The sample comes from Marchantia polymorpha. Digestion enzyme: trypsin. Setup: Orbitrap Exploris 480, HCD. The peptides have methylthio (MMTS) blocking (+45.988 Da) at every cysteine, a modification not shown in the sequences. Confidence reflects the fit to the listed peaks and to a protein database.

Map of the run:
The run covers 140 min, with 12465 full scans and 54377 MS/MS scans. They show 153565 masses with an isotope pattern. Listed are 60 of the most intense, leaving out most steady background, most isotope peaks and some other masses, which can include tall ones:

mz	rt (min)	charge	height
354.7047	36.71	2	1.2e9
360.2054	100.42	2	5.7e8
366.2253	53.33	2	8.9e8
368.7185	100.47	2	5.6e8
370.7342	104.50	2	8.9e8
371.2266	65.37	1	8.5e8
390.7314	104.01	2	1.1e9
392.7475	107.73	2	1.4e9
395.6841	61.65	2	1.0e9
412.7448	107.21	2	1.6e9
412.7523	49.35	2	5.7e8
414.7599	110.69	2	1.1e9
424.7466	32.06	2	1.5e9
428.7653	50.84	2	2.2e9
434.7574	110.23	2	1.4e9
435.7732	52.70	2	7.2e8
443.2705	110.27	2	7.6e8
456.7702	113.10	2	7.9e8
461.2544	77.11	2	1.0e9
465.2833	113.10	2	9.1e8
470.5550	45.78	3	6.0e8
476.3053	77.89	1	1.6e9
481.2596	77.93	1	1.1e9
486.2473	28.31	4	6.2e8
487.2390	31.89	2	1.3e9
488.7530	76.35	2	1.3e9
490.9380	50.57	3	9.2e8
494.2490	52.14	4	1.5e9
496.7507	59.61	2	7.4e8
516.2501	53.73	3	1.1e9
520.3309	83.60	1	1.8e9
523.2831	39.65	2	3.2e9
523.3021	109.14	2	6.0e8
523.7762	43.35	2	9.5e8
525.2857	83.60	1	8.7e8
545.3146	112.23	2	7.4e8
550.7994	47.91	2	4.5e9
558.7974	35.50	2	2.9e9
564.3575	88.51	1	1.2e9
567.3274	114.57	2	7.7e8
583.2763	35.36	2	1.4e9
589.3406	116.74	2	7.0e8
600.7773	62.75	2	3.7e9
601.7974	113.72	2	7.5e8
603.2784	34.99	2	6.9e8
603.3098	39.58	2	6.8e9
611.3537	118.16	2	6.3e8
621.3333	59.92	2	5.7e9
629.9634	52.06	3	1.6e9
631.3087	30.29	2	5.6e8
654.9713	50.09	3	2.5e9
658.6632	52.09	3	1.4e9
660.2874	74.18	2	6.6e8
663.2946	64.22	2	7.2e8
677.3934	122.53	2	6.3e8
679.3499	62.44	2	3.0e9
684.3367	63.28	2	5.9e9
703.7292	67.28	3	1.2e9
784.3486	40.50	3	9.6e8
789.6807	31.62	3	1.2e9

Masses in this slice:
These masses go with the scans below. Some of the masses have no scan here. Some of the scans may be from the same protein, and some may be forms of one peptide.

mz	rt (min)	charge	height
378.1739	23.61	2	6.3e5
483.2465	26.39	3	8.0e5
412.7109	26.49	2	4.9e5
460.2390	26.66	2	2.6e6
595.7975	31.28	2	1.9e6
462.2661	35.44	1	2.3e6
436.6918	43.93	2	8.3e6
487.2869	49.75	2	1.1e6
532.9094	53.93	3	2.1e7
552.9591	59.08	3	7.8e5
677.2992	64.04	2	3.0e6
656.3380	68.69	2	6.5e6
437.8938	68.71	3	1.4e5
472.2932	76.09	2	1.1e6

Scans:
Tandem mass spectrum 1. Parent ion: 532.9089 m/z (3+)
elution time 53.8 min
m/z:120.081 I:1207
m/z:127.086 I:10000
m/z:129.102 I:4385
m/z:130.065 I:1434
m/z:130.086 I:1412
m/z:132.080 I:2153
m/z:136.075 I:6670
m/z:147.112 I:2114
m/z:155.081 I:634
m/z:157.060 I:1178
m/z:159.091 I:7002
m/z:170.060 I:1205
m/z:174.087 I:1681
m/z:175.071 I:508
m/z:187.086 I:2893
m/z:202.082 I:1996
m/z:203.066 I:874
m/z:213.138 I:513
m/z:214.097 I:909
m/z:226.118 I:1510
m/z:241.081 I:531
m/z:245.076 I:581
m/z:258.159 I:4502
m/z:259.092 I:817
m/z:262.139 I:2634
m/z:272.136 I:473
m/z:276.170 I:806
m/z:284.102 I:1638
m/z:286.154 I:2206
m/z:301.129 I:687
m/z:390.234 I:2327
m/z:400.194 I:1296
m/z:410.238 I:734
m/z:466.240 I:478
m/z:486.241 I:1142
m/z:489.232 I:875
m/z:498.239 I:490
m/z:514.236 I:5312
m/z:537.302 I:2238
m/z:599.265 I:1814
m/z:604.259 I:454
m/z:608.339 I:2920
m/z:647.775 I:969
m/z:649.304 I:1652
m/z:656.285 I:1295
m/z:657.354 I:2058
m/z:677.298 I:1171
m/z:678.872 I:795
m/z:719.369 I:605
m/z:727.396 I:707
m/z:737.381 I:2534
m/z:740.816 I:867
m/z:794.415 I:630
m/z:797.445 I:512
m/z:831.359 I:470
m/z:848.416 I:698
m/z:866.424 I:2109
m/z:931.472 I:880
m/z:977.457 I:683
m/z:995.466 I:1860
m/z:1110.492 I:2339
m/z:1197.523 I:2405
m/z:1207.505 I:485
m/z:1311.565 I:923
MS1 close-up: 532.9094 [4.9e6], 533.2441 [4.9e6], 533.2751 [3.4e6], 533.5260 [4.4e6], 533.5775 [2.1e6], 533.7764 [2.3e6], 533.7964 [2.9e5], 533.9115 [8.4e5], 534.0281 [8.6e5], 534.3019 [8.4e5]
Top candidate: VWNSDEEEAFKDK (prob. 99%)
Identified fragments: 159.091 imm(W); 258.159 a2; 129.102 y1-H2O; 608.339 y5; 262.139 y2; 737.381 y6; 1197.523 y10; 1110.492 y9; 390.234 y3; 537.302 y4; 286.154 b2; 147.112 y1; 866.424 y7; 202.082 int NS; 995.466 y8; 599.265 y10^2; 174.087 int NS-CO; 130.086 y1-NH3; 400.194 b3; 656.285 y11^2; 120.081 imm(F); 647.775 y11-NH3^2; 1311.565 y11; 489.232 y8-H2O^2; 203.066 int SD; 740.816 y12-NH3^2; 259.092 int EE; 276.170 int FK; 848.416 y7-H2O; 301.129 int WN; 977.457 y8-H2O; 719.369 y6-H2O; 245.076 int DE; 241.081 int EE-H2O; 175.071 int SD-CO; 498.239 y8^2
Probable second peptide in the scan: RDQNYPGAIAIHHPNVAEK, charge 4, m/z 533.28; its peaks: 272.136 b2; 514.236 b4; 657.354 y6; 677.298 b5; 794.415 y7; 931.472 y8

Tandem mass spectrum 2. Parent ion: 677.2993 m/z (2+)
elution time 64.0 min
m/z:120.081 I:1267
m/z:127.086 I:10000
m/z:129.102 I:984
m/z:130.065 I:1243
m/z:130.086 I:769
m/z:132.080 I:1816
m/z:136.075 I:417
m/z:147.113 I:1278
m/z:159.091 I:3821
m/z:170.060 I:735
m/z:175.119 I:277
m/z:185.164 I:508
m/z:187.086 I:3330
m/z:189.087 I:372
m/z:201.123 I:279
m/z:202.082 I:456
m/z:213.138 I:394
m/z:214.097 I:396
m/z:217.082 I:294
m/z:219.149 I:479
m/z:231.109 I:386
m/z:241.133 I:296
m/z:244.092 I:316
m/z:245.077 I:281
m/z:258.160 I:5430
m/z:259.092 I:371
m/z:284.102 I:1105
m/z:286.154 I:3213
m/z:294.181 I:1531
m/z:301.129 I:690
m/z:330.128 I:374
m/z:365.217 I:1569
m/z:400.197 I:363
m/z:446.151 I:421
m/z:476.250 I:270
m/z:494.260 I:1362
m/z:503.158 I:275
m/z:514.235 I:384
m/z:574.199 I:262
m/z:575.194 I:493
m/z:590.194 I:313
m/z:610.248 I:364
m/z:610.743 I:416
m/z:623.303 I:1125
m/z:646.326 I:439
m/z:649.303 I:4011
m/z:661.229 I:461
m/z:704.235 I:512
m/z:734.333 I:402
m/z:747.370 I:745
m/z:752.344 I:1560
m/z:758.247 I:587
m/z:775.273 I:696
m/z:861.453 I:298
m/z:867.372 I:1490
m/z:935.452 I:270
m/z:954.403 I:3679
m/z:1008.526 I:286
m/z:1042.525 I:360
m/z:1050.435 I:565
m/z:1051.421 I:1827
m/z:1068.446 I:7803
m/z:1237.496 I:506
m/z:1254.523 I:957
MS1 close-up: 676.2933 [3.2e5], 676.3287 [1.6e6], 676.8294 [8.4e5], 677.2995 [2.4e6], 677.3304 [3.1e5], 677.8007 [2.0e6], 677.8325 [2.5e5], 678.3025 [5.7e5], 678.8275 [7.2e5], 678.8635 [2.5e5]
Relative to scan 1, this peptide measures about 243.12 Da lighter. Recurring here: scan 1's b2, b3 and y1. Shifted by that mass: that scan's y4 to 294.181 (y2 here), y5 to 365.217 (y3 here), y6 to 494.260 (y4 here), y7 to 623.303 (y5 here), y8 to 752.344 (y6 here).
Top candidate: VWNSDEEEAFK (prob. 99%)
Identified fragments: 1068.446 y9; 258.160 a2; 159.091 imm(W); 954.403 y8; 286.154 b2; 1051.421 y9-NH3; 365.217 y3; 752.344 y6; 294.181 y2; 867.372 y7; 494.260 y4; 147.113 y1; 120.081 imm(F); 623.303 y5; 129.102 y1-H2O; 1254.523 y10; 130.086 y1-NH3; 301.129 int WN; 1050.435 y9-H2O; 1237.496 y10-NH3; 202.082 int NS; 446.151 int NSDE; 734.333 y6-H2O; 330.128 int EEA; 259.092 int EE; 400.197 b3; 217.082 int DE-CO; 245.077 int DE; 503.158 int DEEE; 476.250 y4-H2O

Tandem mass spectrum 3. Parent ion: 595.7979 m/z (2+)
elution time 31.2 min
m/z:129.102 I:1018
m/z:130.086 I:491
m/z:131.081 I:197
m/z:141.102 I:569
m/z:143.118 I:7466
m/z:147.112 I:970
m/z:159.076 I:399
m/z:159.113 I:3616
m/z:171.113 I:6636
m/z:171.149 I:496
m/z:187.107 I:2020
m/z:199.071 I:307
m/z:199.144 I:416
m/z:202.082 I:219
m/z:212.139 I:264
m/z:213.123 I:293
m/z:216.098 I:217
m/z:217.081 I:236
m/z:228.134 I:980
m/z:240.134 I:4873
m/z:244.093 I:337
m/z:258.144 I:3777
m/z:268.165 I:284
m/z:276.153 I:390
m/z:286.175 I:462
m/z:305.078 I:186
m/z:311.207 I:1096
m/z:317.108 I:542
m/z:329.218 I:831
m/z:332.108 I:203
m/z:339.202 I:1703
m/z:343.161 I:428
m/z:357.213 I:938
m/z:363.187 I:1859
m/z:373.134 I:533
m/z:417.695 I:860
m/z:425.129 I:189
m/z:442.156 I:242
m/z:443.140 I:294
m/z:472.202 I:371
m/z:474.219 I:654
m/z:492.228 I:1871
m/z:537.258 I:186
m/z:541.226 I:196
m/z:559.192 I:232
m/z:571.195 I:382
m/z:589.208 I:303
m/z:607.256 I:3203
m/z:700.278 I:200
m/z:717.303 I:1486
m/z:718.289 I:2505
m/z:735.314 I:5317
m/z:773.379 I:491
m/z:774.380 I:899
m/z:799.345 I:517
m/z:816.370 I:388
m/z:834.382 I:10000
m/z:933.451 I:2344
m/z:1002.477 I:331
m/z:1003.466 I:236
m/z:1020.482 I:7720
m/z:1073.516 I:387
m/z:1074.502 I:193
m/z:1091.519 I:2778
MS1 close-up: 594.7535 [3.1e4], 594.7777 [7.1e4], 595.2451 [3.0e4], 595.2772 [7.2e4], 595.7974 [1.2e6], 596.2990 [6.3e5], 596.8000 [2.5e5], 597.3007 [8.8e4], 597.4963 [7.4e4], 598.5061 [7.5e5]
Top candidate: VASVVQDESEK (prob. 99%)
Identified fragments: 834.382 y7; 1020.482 y9; 143.118 a2; 171.113 b2; 735.314 y6; 240.134 b3-H2O; 258.144 b3; 159.113 int SV-CO; 607.256 y5; 1091.519 y10; 718.289 y6-NH3; 933.451 y8; 187.107 int SV; 492.228 y4; 363.187 y3; 339.202 b4-H2O; 717.303 y6-H2O; 129.102 y1-H2O; 228.134 int VQ; 147.112 y1; 357.213 b4; 417.695 y7^2; 329.218 a4; 474.219 y4-H2O; 373.134 int QDE; 171.149 int VV-CO; 130.086 y1-NH3; 286.175 int SVV; 343.161 int VQD; 199.144 int VV; 159.076 int AS; 276.153 y2; 816.370 y7-H2O; 1073.516 y10-H2O; 472.202 int VQDE; 244.093 int QD; 1002.477 y9-H2O; 199.071 int ES-H2O; 268.165 int SVV-H2O; 217.081 int ES; 216.098 int QD-CO; 332.108 int DES; 131.081 int AS-CO; 1074.502 y10-NH3; 537.258 y10-H2O^2

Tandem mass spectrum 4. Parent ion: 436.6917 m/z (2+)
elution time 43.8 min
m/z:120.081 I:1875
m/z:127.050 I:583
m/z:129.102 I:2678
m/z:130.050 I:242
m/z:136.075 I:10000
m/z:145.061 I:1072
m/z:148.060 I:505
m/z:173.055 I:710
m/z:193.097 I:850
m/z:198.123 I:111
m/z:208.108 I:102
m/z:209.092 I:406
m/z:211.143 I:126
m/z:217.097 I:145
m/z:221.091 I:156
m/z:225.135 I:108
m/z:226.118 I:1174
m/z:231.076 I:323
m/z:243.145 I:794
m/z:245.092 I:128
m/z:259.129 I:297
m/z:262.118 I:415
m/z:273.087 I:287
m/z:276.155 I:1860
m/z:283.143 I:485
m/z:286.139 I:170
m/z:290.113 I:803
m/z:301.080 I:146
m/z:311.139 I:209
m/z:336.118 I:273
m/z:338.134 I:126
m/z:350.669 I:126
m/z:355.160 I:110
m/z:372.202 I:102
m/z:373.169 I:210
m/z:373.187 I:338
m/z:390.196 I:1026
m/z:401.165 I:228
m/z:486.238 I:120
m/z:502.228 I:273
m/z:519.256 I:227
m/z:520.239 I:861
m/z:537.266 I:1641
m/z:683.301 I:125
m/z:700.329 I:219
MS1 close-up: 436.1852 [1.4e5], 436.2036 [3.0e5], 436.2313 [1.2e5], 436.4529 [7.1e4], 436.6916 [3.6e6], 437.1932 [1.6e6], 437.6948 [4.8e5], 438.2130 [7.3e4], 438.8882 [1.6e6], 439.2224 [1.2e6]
Top candidate: DGYFNKE (prob. 99%)
Identified fragments: 136.075 imm(Y); 120.081 imm(F); 276.155 y2; 537.266 y4; 145.061 a2; 390.196 y3; 520.239 y4-NH3; 193.097 int GY-CO; 243.145 int NK; 173.055 b2; 148.060 y1; 283.143 int YF-CO; 262.118 int FN; 259.129 y2-NH3; 336.118 b3; 130.050 y1-H2O; 519.256 y4-H2O; 700.329 y5; 373.169 y3-NH3; 311.139 int YF; 221.091 int GY; 350.669 y5^2; 683.301 y5-NH3

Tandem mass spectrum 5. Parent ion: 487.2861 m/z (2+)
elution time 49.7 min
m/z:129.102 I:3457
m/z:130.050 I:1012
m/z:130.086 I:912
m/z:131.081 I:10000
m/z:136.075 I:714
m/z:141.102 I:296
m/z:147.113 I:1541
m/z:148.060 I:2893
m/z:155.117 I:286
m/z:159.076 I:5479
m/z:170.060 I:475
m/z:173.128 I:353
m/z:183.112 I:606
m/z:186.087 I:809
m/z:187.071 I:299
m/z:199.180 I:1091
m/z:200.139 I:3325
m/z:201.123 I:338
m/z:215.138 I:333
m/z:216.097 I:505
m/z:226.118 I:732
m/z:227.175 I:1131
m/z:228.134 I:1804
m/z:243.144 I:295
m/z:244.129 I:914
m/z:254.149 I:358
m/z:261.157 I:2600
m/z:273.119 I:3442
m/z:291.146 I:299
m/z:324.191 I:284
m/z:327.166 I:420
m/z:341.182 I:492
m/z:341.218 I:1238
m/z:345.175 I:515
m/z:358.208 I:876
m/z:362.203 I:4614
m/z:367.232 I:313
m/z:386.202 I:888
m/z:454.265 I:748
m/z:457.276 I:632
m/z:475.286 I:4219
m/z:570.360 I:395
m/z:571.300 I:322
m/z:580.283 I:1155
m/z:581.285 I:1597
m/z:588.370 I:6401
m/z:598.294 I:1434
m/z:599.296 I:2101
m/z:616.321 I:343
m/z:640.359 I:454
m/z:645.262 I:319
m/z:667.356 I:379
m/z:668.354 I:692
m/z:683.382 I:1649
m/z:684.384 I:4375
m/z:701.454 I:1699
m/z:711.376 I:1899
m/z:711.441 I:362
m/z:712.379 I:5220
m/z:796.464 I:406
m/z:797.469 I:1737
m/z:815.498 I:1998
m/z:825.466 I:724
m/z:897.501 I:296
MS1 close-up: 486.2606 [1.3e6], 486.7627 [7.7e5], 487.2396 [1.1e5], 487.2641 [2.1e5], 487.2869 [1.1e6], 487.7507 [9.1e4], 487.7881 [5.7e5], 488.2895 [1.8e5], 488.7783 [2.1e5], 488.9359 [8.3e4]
Top candidate: SANILLTNK (prob. 99%)
Identified fragments: 131.081 a2; 588.370 y5; 159.076 b2; 362.203 y3; 475.286 y4; 129.102 y1-H2O; 273.119 b3; 200.139 int NI-CO; 261.157 y2; 815.498 y7; 228.134 int NI; 701.454 y6; 147.113 y1; 341.218 int NIL; 227.175 int IL; 199.180 int IL-CO; 244.129 y2-NH3; 130.086 y1-NH3; 386.202 b4; 358.208 a4; 186.087 int AN; 457.276 y4-H2O; 345.175 y3-NH3; 216.097 int TN; 570.360 y5-H2O; 215.138 int LT; 243.144 y2-H2O

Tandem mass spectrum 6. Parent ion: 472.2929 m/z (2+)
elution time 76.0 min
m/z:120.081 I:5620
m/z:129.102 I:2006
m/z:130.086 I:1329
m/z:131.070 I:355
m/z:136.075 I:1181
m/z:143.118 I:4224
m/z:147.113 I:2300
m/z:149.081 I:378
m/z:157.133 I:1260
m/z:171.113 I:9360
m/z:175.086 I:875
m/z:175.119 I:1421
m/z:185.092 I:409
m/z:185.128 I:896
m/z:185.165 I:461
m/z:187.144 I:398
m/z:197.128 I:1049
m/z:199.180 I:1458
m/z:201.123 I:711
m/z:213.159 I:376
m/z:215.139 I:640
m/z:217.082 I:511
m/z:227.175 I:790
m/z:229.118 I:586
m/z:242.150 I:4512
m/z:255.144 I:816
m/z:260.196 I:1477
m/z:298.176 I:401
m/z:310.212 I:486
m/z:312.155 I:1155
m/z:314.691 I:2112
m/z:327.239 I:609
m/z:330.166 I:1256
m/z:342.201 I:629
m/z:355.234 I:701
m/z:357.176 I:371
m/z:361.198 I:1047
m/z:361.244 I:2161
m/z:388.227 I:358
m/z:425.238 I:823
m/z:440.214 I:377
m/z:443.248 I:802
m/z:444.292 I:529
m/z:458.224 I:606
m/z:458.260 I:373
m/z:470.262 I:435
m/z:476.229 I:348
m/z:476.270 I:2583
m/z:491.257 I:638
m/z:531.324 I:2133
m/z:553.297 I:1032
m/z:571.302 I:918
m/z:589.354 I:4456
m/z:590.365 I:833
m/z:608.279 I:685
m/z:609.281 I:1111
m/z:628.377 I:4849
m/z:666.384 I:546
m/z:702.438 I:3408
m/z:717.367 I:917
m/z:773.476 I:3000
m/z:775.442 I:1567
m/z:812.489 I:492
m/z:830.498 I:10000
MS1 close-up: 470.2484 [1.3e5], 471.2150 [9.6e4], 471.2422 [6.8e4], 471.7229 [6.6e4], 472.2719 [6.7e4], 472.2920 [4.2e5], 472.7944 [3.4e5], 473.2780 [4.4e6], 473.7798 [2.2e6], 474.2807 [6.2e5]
Top candidate: LGALLDTIK (prob. 99%)
Identified fragments: 830.498 y8; 171.113 b2; 242.150 b3; 589.354 y5; 143.118 a2; 702.438 y6; 773.476 y7; 476.270 y4; 147.113 y1; 361.244 y3; 129.102 y1-H2O; 260.196 y2; 199.180 int LL-CO; 130.086 y1-NH3; 157.133 int AL-CO; 330.166 int LDT; 312.155 int LDT-H2O; 197.128 int TI-H2O; 185.128 int AL; 443.248 int LLDT; 227.175 int LL; 201.123 int LD-CO; 355.234 b4; 215.139 int TI; 342.201 int LLD; 327.239 a4; 229.118 int LD; 666.384 b7-H2O; 217.082 int DT; 812.489 y8-H2O; 187.144 int TI-CO; 458.260 y4-H2O

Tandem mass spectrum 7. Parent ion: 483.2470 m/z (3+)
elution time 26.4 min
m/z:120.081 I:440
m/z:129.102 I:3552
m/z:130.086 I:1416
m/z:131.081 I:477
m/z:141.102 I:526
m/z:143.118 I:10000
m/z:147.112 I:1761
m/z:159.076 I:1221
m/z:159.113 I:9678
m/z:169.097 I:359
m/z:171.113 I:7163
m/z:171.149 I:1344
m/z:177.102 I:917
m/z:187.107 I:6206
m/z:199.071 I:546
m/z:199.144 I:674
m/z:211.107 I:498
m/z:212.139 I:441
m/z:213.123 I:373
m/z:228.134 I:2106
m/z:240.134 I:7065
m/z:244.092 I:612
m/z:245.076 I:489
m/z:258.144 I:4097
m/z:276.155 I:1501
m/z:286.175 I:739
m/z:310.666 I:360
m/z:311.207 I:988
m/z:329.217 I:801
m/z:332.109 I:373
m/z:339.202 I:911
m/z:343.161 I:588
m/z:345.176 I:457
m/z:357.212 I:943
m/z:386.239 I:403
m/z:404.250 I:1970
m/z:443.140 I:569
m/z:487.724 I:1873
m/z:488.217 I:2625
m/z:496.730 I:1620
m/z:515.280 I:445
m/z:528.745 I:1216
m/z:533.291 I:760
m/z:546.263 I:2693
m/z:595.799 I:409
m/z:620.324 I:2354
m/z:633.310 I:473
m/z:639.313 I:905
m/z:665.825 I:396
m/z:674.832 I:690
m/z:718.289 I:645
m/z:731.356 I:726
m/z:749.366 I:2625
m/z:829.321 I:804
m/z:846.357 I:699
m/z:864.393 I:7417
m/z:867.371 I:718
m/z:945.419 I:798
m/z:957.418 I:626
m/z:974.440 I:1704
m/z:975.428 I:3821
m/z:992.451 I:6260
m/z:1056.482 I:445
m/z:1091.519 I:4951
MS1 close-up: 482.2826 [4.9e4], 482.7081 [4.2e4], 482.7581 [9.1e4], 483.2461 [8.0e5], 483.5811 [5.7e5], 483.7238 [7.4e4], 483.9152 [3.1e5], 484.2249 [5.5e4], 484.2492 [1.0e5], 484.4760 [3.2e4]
Relative to scan 3, this peptide measures about 257.14 Da heavier. Recurring here: scan 3's b2, b3, b4, y1 and y2. Shifted by that mass: scan 3's y3 to 620.324 (y5 here), y4 to 749.366 (y6 here), y5 to 864.393 (y7 here), y6 to 992.451 (y8 here), y7 to 1091.519 (y9 here).
Top candidate: VASVVQDESEKEK (prob. 99%)
Identified fragments: 143.118 a2; 159.113 int SV-CO; 864.393 y7; 171.113 b2; 240.134 b3-H2O; 992.451 y8; 187.107 int SV; 1091.519 y9; 258.144 b3; 975.428 y8-NH3; 129.102 y1-H2O; 546.263 y9^2; 488.217 y8-NH3^2; 749.366 y6; 620.324 y5; 228.134 int VQ; 404.250 y3; 487.724 y8-H2O^2; 147.112 y1; 974.440 y8-H2O; 496.730 y8^2; 276.155 y2; 130.086 y1-NH3; 171.149 int VV-CO; 159.076 int AS; 357.212 b4; 339.202 b4-H2O; 639.313 y11^2; 329.217 a4; 533.291 y4; 286.175 int SVV; 731.356 y6-H2O; 674.832 y12^2; 199.144 int VV; 244.092 int QD; 343.161 int VQD; 245.076 int DE; 131.081 int AS-CO; 345.176 int SEK; 515.280 y4-H2O; 595.799 y10^2; 386.239 y3-H2O; 665.825 y12-H2O^2; 332.109 int DES; 310.666 y5^2; 169.097 int SV-H2O

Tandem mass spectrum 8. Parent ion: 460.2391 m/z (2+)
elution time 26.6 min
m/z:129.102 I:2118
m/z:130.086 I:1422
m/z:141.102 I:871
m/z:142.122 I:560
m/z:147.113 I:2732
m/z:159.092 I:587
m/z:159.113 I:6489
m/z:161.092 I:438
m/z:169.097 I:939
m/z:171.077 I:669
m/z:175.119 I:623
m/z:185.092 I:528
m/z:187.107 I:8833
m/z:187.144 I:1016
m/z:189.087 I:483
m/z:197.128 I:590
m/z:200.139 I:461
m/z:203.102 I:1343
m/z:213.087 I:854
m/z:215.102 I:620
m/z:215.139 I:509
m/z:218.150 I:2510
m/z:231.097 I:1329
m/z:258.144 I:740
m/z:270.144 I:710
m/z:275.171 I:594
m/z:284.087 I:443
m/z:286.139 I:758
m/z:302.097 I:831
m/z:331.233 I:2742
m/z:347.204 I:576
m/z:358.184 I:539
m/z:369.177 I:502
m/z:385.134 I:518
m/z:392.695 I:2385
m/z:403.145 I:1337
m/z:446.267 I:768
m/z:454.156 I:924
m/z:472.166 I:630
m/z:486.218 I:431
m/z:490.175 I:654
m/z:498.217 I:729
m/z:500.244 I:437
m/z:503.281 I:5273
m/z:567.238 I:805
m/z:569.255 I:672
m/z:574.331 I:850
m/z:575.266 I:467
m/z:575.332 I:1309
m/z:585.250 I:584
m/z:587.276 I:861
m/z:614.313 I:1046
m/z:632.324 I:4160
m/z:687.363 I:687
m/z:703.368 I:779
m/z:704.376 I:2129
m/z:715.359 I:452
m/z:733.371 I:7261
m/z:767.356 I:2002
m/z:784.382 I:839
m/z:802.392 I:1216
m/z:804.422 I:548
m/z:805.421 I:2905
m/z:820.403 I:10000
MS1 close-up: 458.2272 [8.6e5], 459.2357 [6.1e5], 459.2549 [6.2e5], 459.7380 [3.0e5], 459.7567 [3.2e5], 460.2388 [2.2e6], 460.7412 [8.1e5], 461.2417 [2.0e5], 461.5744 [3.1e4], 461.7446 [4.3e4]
Top candidate: VSTEGDLAK (prob. 99%)
Identified fragments: 820.403 y8; 187.107 b2; 733.371 y7; 159.113 a2; 503.281 y5; 632.324 y6; 331.233 y3; 147.113 y1; 218.150 y2; 129.102 y1-H2O; 130.086 y1-NH3; 203.102 int TE-CO; 403.145 int TEGD; 231.097 int TE; 802.392 y8-H2O; 614.313 y6-H2O; 169.097 b2-H2O; 213.087 int TE-H2O; 302.097 int EGD; 286.139 int GDL; 270.144 b3-H2O; 171.077 int ST-H2O; 358.184 y7-H2O^2; 189.087 int ST; 200.139 y2-H2O; 715.359 y7-H2O; 284.087 int EGD-H2O; 161.092 int ST-CO
Probable second peptide in the scan: ITEQVATR, charge 2, m/z 459.25; its peaks: 175.119 y1; 215.139 b2; 347.204 y3; 574.331 y5; 703.368 y6; 804.422 y7

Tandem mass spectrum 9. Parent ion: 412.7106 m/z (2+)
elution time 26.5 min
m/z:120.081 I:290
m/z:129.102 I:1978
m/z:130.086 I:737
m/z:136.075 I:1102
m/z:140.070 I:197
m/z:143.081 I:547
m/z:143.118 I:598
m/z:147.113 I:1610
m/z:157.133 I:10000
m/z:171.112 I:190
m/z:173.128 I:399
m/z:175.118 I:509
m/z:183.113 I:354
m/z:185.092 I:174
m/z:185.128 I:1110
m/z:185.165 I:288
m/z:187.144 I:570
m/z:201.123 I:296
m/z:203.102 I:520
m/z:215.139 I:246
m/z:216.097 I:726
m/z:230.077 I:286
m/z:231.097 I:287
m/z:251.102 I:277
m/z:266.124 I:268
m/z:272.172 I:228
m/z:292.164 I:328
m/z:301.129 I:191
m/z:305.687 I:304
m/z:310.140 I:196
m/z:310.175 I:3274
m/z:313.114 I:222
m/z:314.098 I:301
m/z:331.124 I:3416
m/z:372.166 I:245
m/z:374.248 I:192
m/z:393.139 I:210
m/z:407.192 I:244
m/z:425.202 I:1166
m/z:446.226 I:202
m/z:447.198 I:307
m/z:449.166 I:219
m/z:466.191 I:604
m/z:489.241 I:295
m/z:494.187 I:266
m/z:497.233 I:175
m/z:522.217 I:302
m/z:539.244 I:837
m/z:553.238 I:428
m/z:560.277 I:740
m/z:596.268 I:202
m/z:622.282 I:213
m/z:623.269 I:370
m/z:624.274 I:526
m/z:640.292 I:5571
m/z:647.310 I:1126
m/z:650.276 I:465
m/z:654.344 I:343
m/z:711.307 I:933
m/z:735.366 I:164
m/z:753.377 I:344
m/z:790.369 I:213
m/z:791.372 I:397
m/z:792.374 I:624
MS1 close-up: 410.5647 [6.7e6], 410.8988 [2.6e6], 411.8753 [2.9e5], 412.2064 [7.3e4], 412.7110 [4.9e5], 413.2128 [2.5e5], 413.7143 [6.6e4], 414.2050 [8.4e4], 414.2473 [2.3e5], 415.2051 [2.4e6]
Top candidate: AITNDYK (prob. 99%)
Identified fragments: 157.133 a2; 640.292 y5; 331.124 int TND; 310.175 y2; 129.102 y1-H2O; 147.113 y1; 425.202 y3; 185.128 b2; 136.075 imm(Y); 539.244 y4; 130.086 y1-NH3; 216.097 int TN; 187.144 int IT-CO; 623.269 y5-NH3; 753.377 y6; 292.164 y2-H2O; 522.217 y4-NH3; 230.077 int ND; 494.187 int TNDY; 215.139 int IT; 407.192 y3-H2O; 313.114 int TND-H2O; 622.282 y5-H2O; 393.139 int NDY; 497.233 b5-H2O; 735.366 y6-H2O

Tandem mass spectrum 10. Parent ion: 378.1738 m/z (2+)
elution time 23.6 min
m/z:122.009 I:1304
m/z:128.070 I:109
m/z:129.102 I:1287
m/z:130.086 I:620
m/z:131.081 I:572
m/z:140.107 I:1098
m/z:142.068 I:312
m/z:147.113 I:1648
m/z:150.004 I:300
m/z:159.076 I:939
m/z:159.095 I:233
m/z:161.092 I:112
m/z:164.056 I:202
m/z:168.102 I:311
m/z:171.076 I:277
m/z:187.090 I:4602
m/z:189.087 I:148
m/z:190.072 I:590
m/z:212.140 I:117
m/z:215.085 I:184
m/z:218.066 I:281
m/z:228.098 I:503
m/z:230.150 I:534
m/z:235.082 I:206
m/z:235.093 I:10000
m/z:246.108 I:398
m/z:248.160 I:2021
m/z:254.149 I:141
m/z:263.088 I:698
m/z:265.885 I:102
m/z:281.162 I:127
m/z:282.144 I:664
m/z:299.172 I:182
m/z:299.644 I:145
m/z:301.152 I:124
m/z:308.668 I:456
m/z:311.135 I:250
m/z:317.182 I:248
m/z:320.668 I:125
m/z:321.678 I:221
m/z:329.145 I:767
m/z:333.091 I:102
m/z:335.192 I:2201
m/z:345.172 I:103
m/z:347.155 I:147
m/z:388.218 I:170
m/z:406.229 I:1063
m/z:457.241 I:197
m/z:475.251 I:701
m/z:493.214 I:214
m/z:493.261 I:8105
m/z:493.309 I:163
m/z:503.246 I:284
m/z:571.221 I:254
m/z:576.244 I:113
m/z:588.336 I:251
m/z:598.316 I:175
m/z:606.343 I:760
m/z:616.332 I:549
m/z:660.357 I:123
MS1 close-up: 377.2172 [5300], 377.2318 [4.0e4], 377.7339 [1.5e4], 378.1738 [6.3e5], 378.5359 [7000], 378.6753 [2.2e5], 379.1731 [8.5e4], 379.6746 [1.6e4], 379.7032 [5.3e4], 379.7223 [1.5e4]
Top candidate: CLSASTK (prob. 99%)
Identified fragments: 235.093 a2; 493.261 y5; 335.192 y3; 248.160 y2; 147.113 y1; 122.009 a1; 129.102 y1-H2O; 406.229 y4; 159.076 int SA; 606.343 y6; 475.251 y5-H2O; 263.088 b2; 130.086 y1-NH3; 131.081 int SA-CO; 230.150 y2-H2O; 228.098 int SAS-H2O; 246.108 int SAS; 171.076 int ST-H2O; 588.336 y6-H2O; 317.182 y3-H2O; 388.218 y4-H2O; 189.087 int ST; 347.155 int SAST; 161.092 int ST-CO

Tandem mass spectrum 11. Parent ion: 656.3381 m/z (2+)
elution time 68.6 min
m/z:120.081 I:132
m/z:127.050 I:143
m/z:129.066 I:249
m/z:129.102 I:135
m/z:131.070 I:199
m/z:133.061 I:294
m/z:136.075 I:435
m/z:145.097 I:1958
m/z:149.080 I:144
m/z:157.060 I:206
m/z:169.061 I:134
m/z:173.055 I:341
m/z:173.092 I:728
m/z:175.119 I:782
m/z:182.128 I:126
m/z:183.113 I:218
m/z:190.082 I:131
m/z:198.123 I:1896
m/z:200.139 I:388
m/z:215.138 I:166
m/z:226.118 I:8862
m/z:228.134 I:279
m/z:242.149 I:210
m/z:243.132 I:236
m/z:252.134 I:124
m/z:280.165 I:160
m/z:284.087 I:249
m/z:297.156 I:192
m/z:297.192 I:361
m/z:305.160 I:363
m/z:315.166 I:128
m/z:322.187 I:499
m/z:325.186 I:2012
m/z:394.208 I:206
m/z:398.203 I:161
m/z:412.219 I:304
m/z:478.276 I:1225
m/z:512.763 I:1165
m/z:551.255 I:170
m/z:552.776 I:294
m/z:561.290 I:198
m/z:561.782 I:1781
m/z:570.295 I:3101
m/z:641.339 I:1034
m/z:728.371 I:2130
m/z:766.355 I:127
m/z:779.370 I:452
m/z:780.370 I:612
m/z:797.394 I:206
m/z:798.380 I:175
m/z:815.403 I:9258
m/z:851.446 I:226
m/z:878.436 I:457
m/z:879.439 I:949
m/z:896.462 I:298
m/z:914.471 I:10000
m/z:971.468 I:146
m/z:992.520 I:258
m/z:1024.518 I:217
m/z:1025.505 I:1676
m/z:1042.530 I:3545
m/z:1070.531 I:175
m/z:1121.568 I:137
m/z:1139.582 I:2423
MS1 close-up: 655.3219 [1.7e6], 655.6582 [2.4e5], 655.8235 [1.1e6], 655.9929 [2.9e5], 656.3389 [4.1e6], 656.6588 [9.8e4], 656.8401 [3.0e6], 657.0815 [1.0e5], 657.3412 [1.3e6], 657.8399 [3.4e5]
Top candidate: TAPQVSSYGVFR (prob. 99%)
Identified fragments: 914.471 y8; 815.403 y7; 226.118 int PQ; 1042.530 y9; 570.295 y10^2; 1139.582 y10; 728.371 y6; 325.186 int PQV; 145.097 a2; 198.123 int PQ-CO; 561.782 y10-NH3^2; 1025.505 y9-NH3; 478.276 y4; 512.763 y9-H2O^2; 641.339 y5; 175.119 y1; 173.092 b2; 322.187 y2; 136.075 imm(Y); 200.139 int QV-CO; 305.160 y2-NH3; 412.219 int PQVS; 896.462 y8-H2O; 228.134 int QV; 1024.518 y9-H2O; 242.149 a3; 797.394 y7-H2O; 561.290 y10-H2O^2; 297.156 int APQ; 798.380 y7-NH3; 398.203 b4; 1121.568 y10-H2O; 120.081 imm(F); 315.166 int QVS; 252.134 b3-H2O

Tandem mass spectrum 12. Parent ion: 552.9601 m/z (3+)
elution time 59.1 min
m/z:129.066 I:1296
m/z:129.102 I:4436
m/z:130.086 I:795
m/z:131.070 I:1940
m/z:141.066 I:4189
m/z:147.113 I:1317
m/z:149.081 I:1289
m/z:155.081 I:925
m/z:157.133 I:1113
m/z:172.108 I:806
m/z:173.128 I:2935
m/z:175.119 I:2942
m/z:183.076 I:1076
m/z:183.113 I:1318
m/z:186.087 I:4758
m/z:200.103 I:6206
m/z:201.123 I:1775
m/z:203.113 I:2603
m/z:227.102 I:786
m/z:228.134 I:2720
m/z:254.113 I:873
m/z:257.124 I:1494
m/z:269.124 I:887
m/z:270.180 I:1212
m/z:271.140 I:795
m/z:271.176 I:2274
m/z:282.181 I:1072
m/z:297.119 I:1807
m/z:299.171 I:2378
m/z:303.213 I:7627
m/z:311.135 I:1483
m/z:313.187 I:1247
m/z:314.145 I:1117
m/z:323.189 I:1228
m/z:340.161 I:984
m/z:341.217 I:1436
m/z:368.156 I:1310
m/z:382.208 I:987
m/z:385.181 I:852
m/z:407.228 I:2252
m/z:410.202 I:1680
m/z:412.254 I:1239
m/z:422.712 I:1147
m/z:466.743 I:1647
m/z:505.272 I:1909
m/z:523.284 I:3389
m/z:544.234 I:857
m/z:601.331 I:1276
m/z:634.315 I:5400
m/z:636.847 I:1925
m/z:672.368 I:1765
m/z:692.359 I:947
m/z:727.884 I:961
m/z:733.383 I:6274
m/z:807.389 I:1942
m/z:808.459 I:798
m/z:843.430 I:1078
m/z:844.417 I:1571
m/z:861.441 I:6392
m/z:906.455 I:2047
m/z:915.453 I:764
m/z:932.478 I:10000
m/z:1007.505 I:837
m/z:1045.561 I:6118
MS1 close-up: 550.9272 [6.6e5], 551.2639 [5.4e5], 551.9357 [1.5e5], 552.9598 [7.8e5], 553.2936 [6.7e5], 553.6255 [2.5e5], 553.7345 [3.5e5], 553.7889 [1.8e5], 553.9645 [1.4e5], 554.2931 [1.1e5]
Top candidate: GGAQAAGVLAQVESDKR (prob. 99%)
Identified fragments: 932.478 y8; 303.213 y2; 861.441 y7; 733.383 y6; 200.103 int AQ; 1045.561 y9; 634.315 y5; 186.087 b3; 523.284 y9^2; 175.119 y1; 228.134 int QV; 299.171 int AQV; 636.847 y12^2; 505.272 y4; 297.119 b4-NH3; 672.368 y13^2; 466.743 y8^2; 844.417 y7-NH3; 257.124 int GAQ; 341.217 int AGVL; 368.156 b5-NH3; 129.066 int GA; 601.331 y11^2; 313.187 int LAQ; 412.254 int VLAQ; 270.180 int GVL; 422.712 y7-NH3^2; 314.145 b4; 843.430 y7-H2O; 727.884 y14-NH3^2; 385.181 b5; 172.108 int AQ-CO; 271.140 int AQA; 915.453 y8-NH3

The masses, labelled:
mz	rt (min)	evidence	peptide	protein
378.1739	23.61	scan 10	CLSASTK	methylcrotonoyl-CoA carboxylase (A0AAF6BZM1)
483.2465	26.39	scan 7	VASVVQDESEKEK	ACT domain-containing protein (A0A176WNZ3)
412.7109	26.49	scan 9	AITNDYK	Protein kinase domain-containing protein (A0A176WPM4)
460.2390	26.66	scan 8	VSTEGDLAK	ACT domain-containing protein (A0A176WNZ3)
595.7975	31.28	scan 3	VASVVQDESEK	ACT domain-containing protein (A0A176WNZ3)
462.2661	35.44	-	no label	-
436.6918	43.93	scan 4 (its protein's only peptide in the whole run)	DGYFNKE	Photosystem I subunit O (A0A176VGC9) (rests on one peptide)
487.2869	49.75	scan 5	SANILLTNK	Protein kinase domain-containing protein (A0A176WPM4)
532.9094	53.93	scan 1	VWNSDEEEAFKDK	methylcrotonoyl-CoA carboxylase (A0AAF6BZM1)
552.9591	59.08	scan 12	GGAQAAGVLAQVESDKR	methylcrotonoyl-CoA carboxylase (A0AAF6BZM1)
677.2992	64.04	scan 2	VWNSDEEEAFK	methylcrotonoyl-CoA carboxylase (A0AAF6BZM1)
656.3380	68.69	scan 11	TAPQVSSYGVFR	methylcrotonoyl-CoA carboxylase (A0AAF6BZM1)
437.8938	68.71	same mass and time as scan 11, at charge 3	TAPQVSSYGVFR	methylcrotonoyl-CoA carboxylase (A0AAF6BZM1)
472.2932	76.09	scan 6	LGALLDTIK	ACT domain-containing protein (A0A176WNZ3)

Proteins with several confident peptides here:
- Scans 1, 2, 10, 11 and 12: 5 peptides of methylcrotonoyl-CoA carboxylase (Mp_7g14650, A0AAF6BZM1). These scans cover residues 602-618, 624-636 and 672-690 of its 691 residues.
- Scans 3, 6, 7 and 8: 4 peptides of ACT domain-containing protein (AXG93_3891s1150, A0A176WNZ3). These scans cover residues 81-93, 124-132 and 146-154 of its 339 residues.
- Scans 5 and 9: 2 peptides of Protein kinase domain-containing protein (AXG93_3472s1000, A0A176WPM4). These scans cover residues 395-401 and 541-549 of its 763 residues.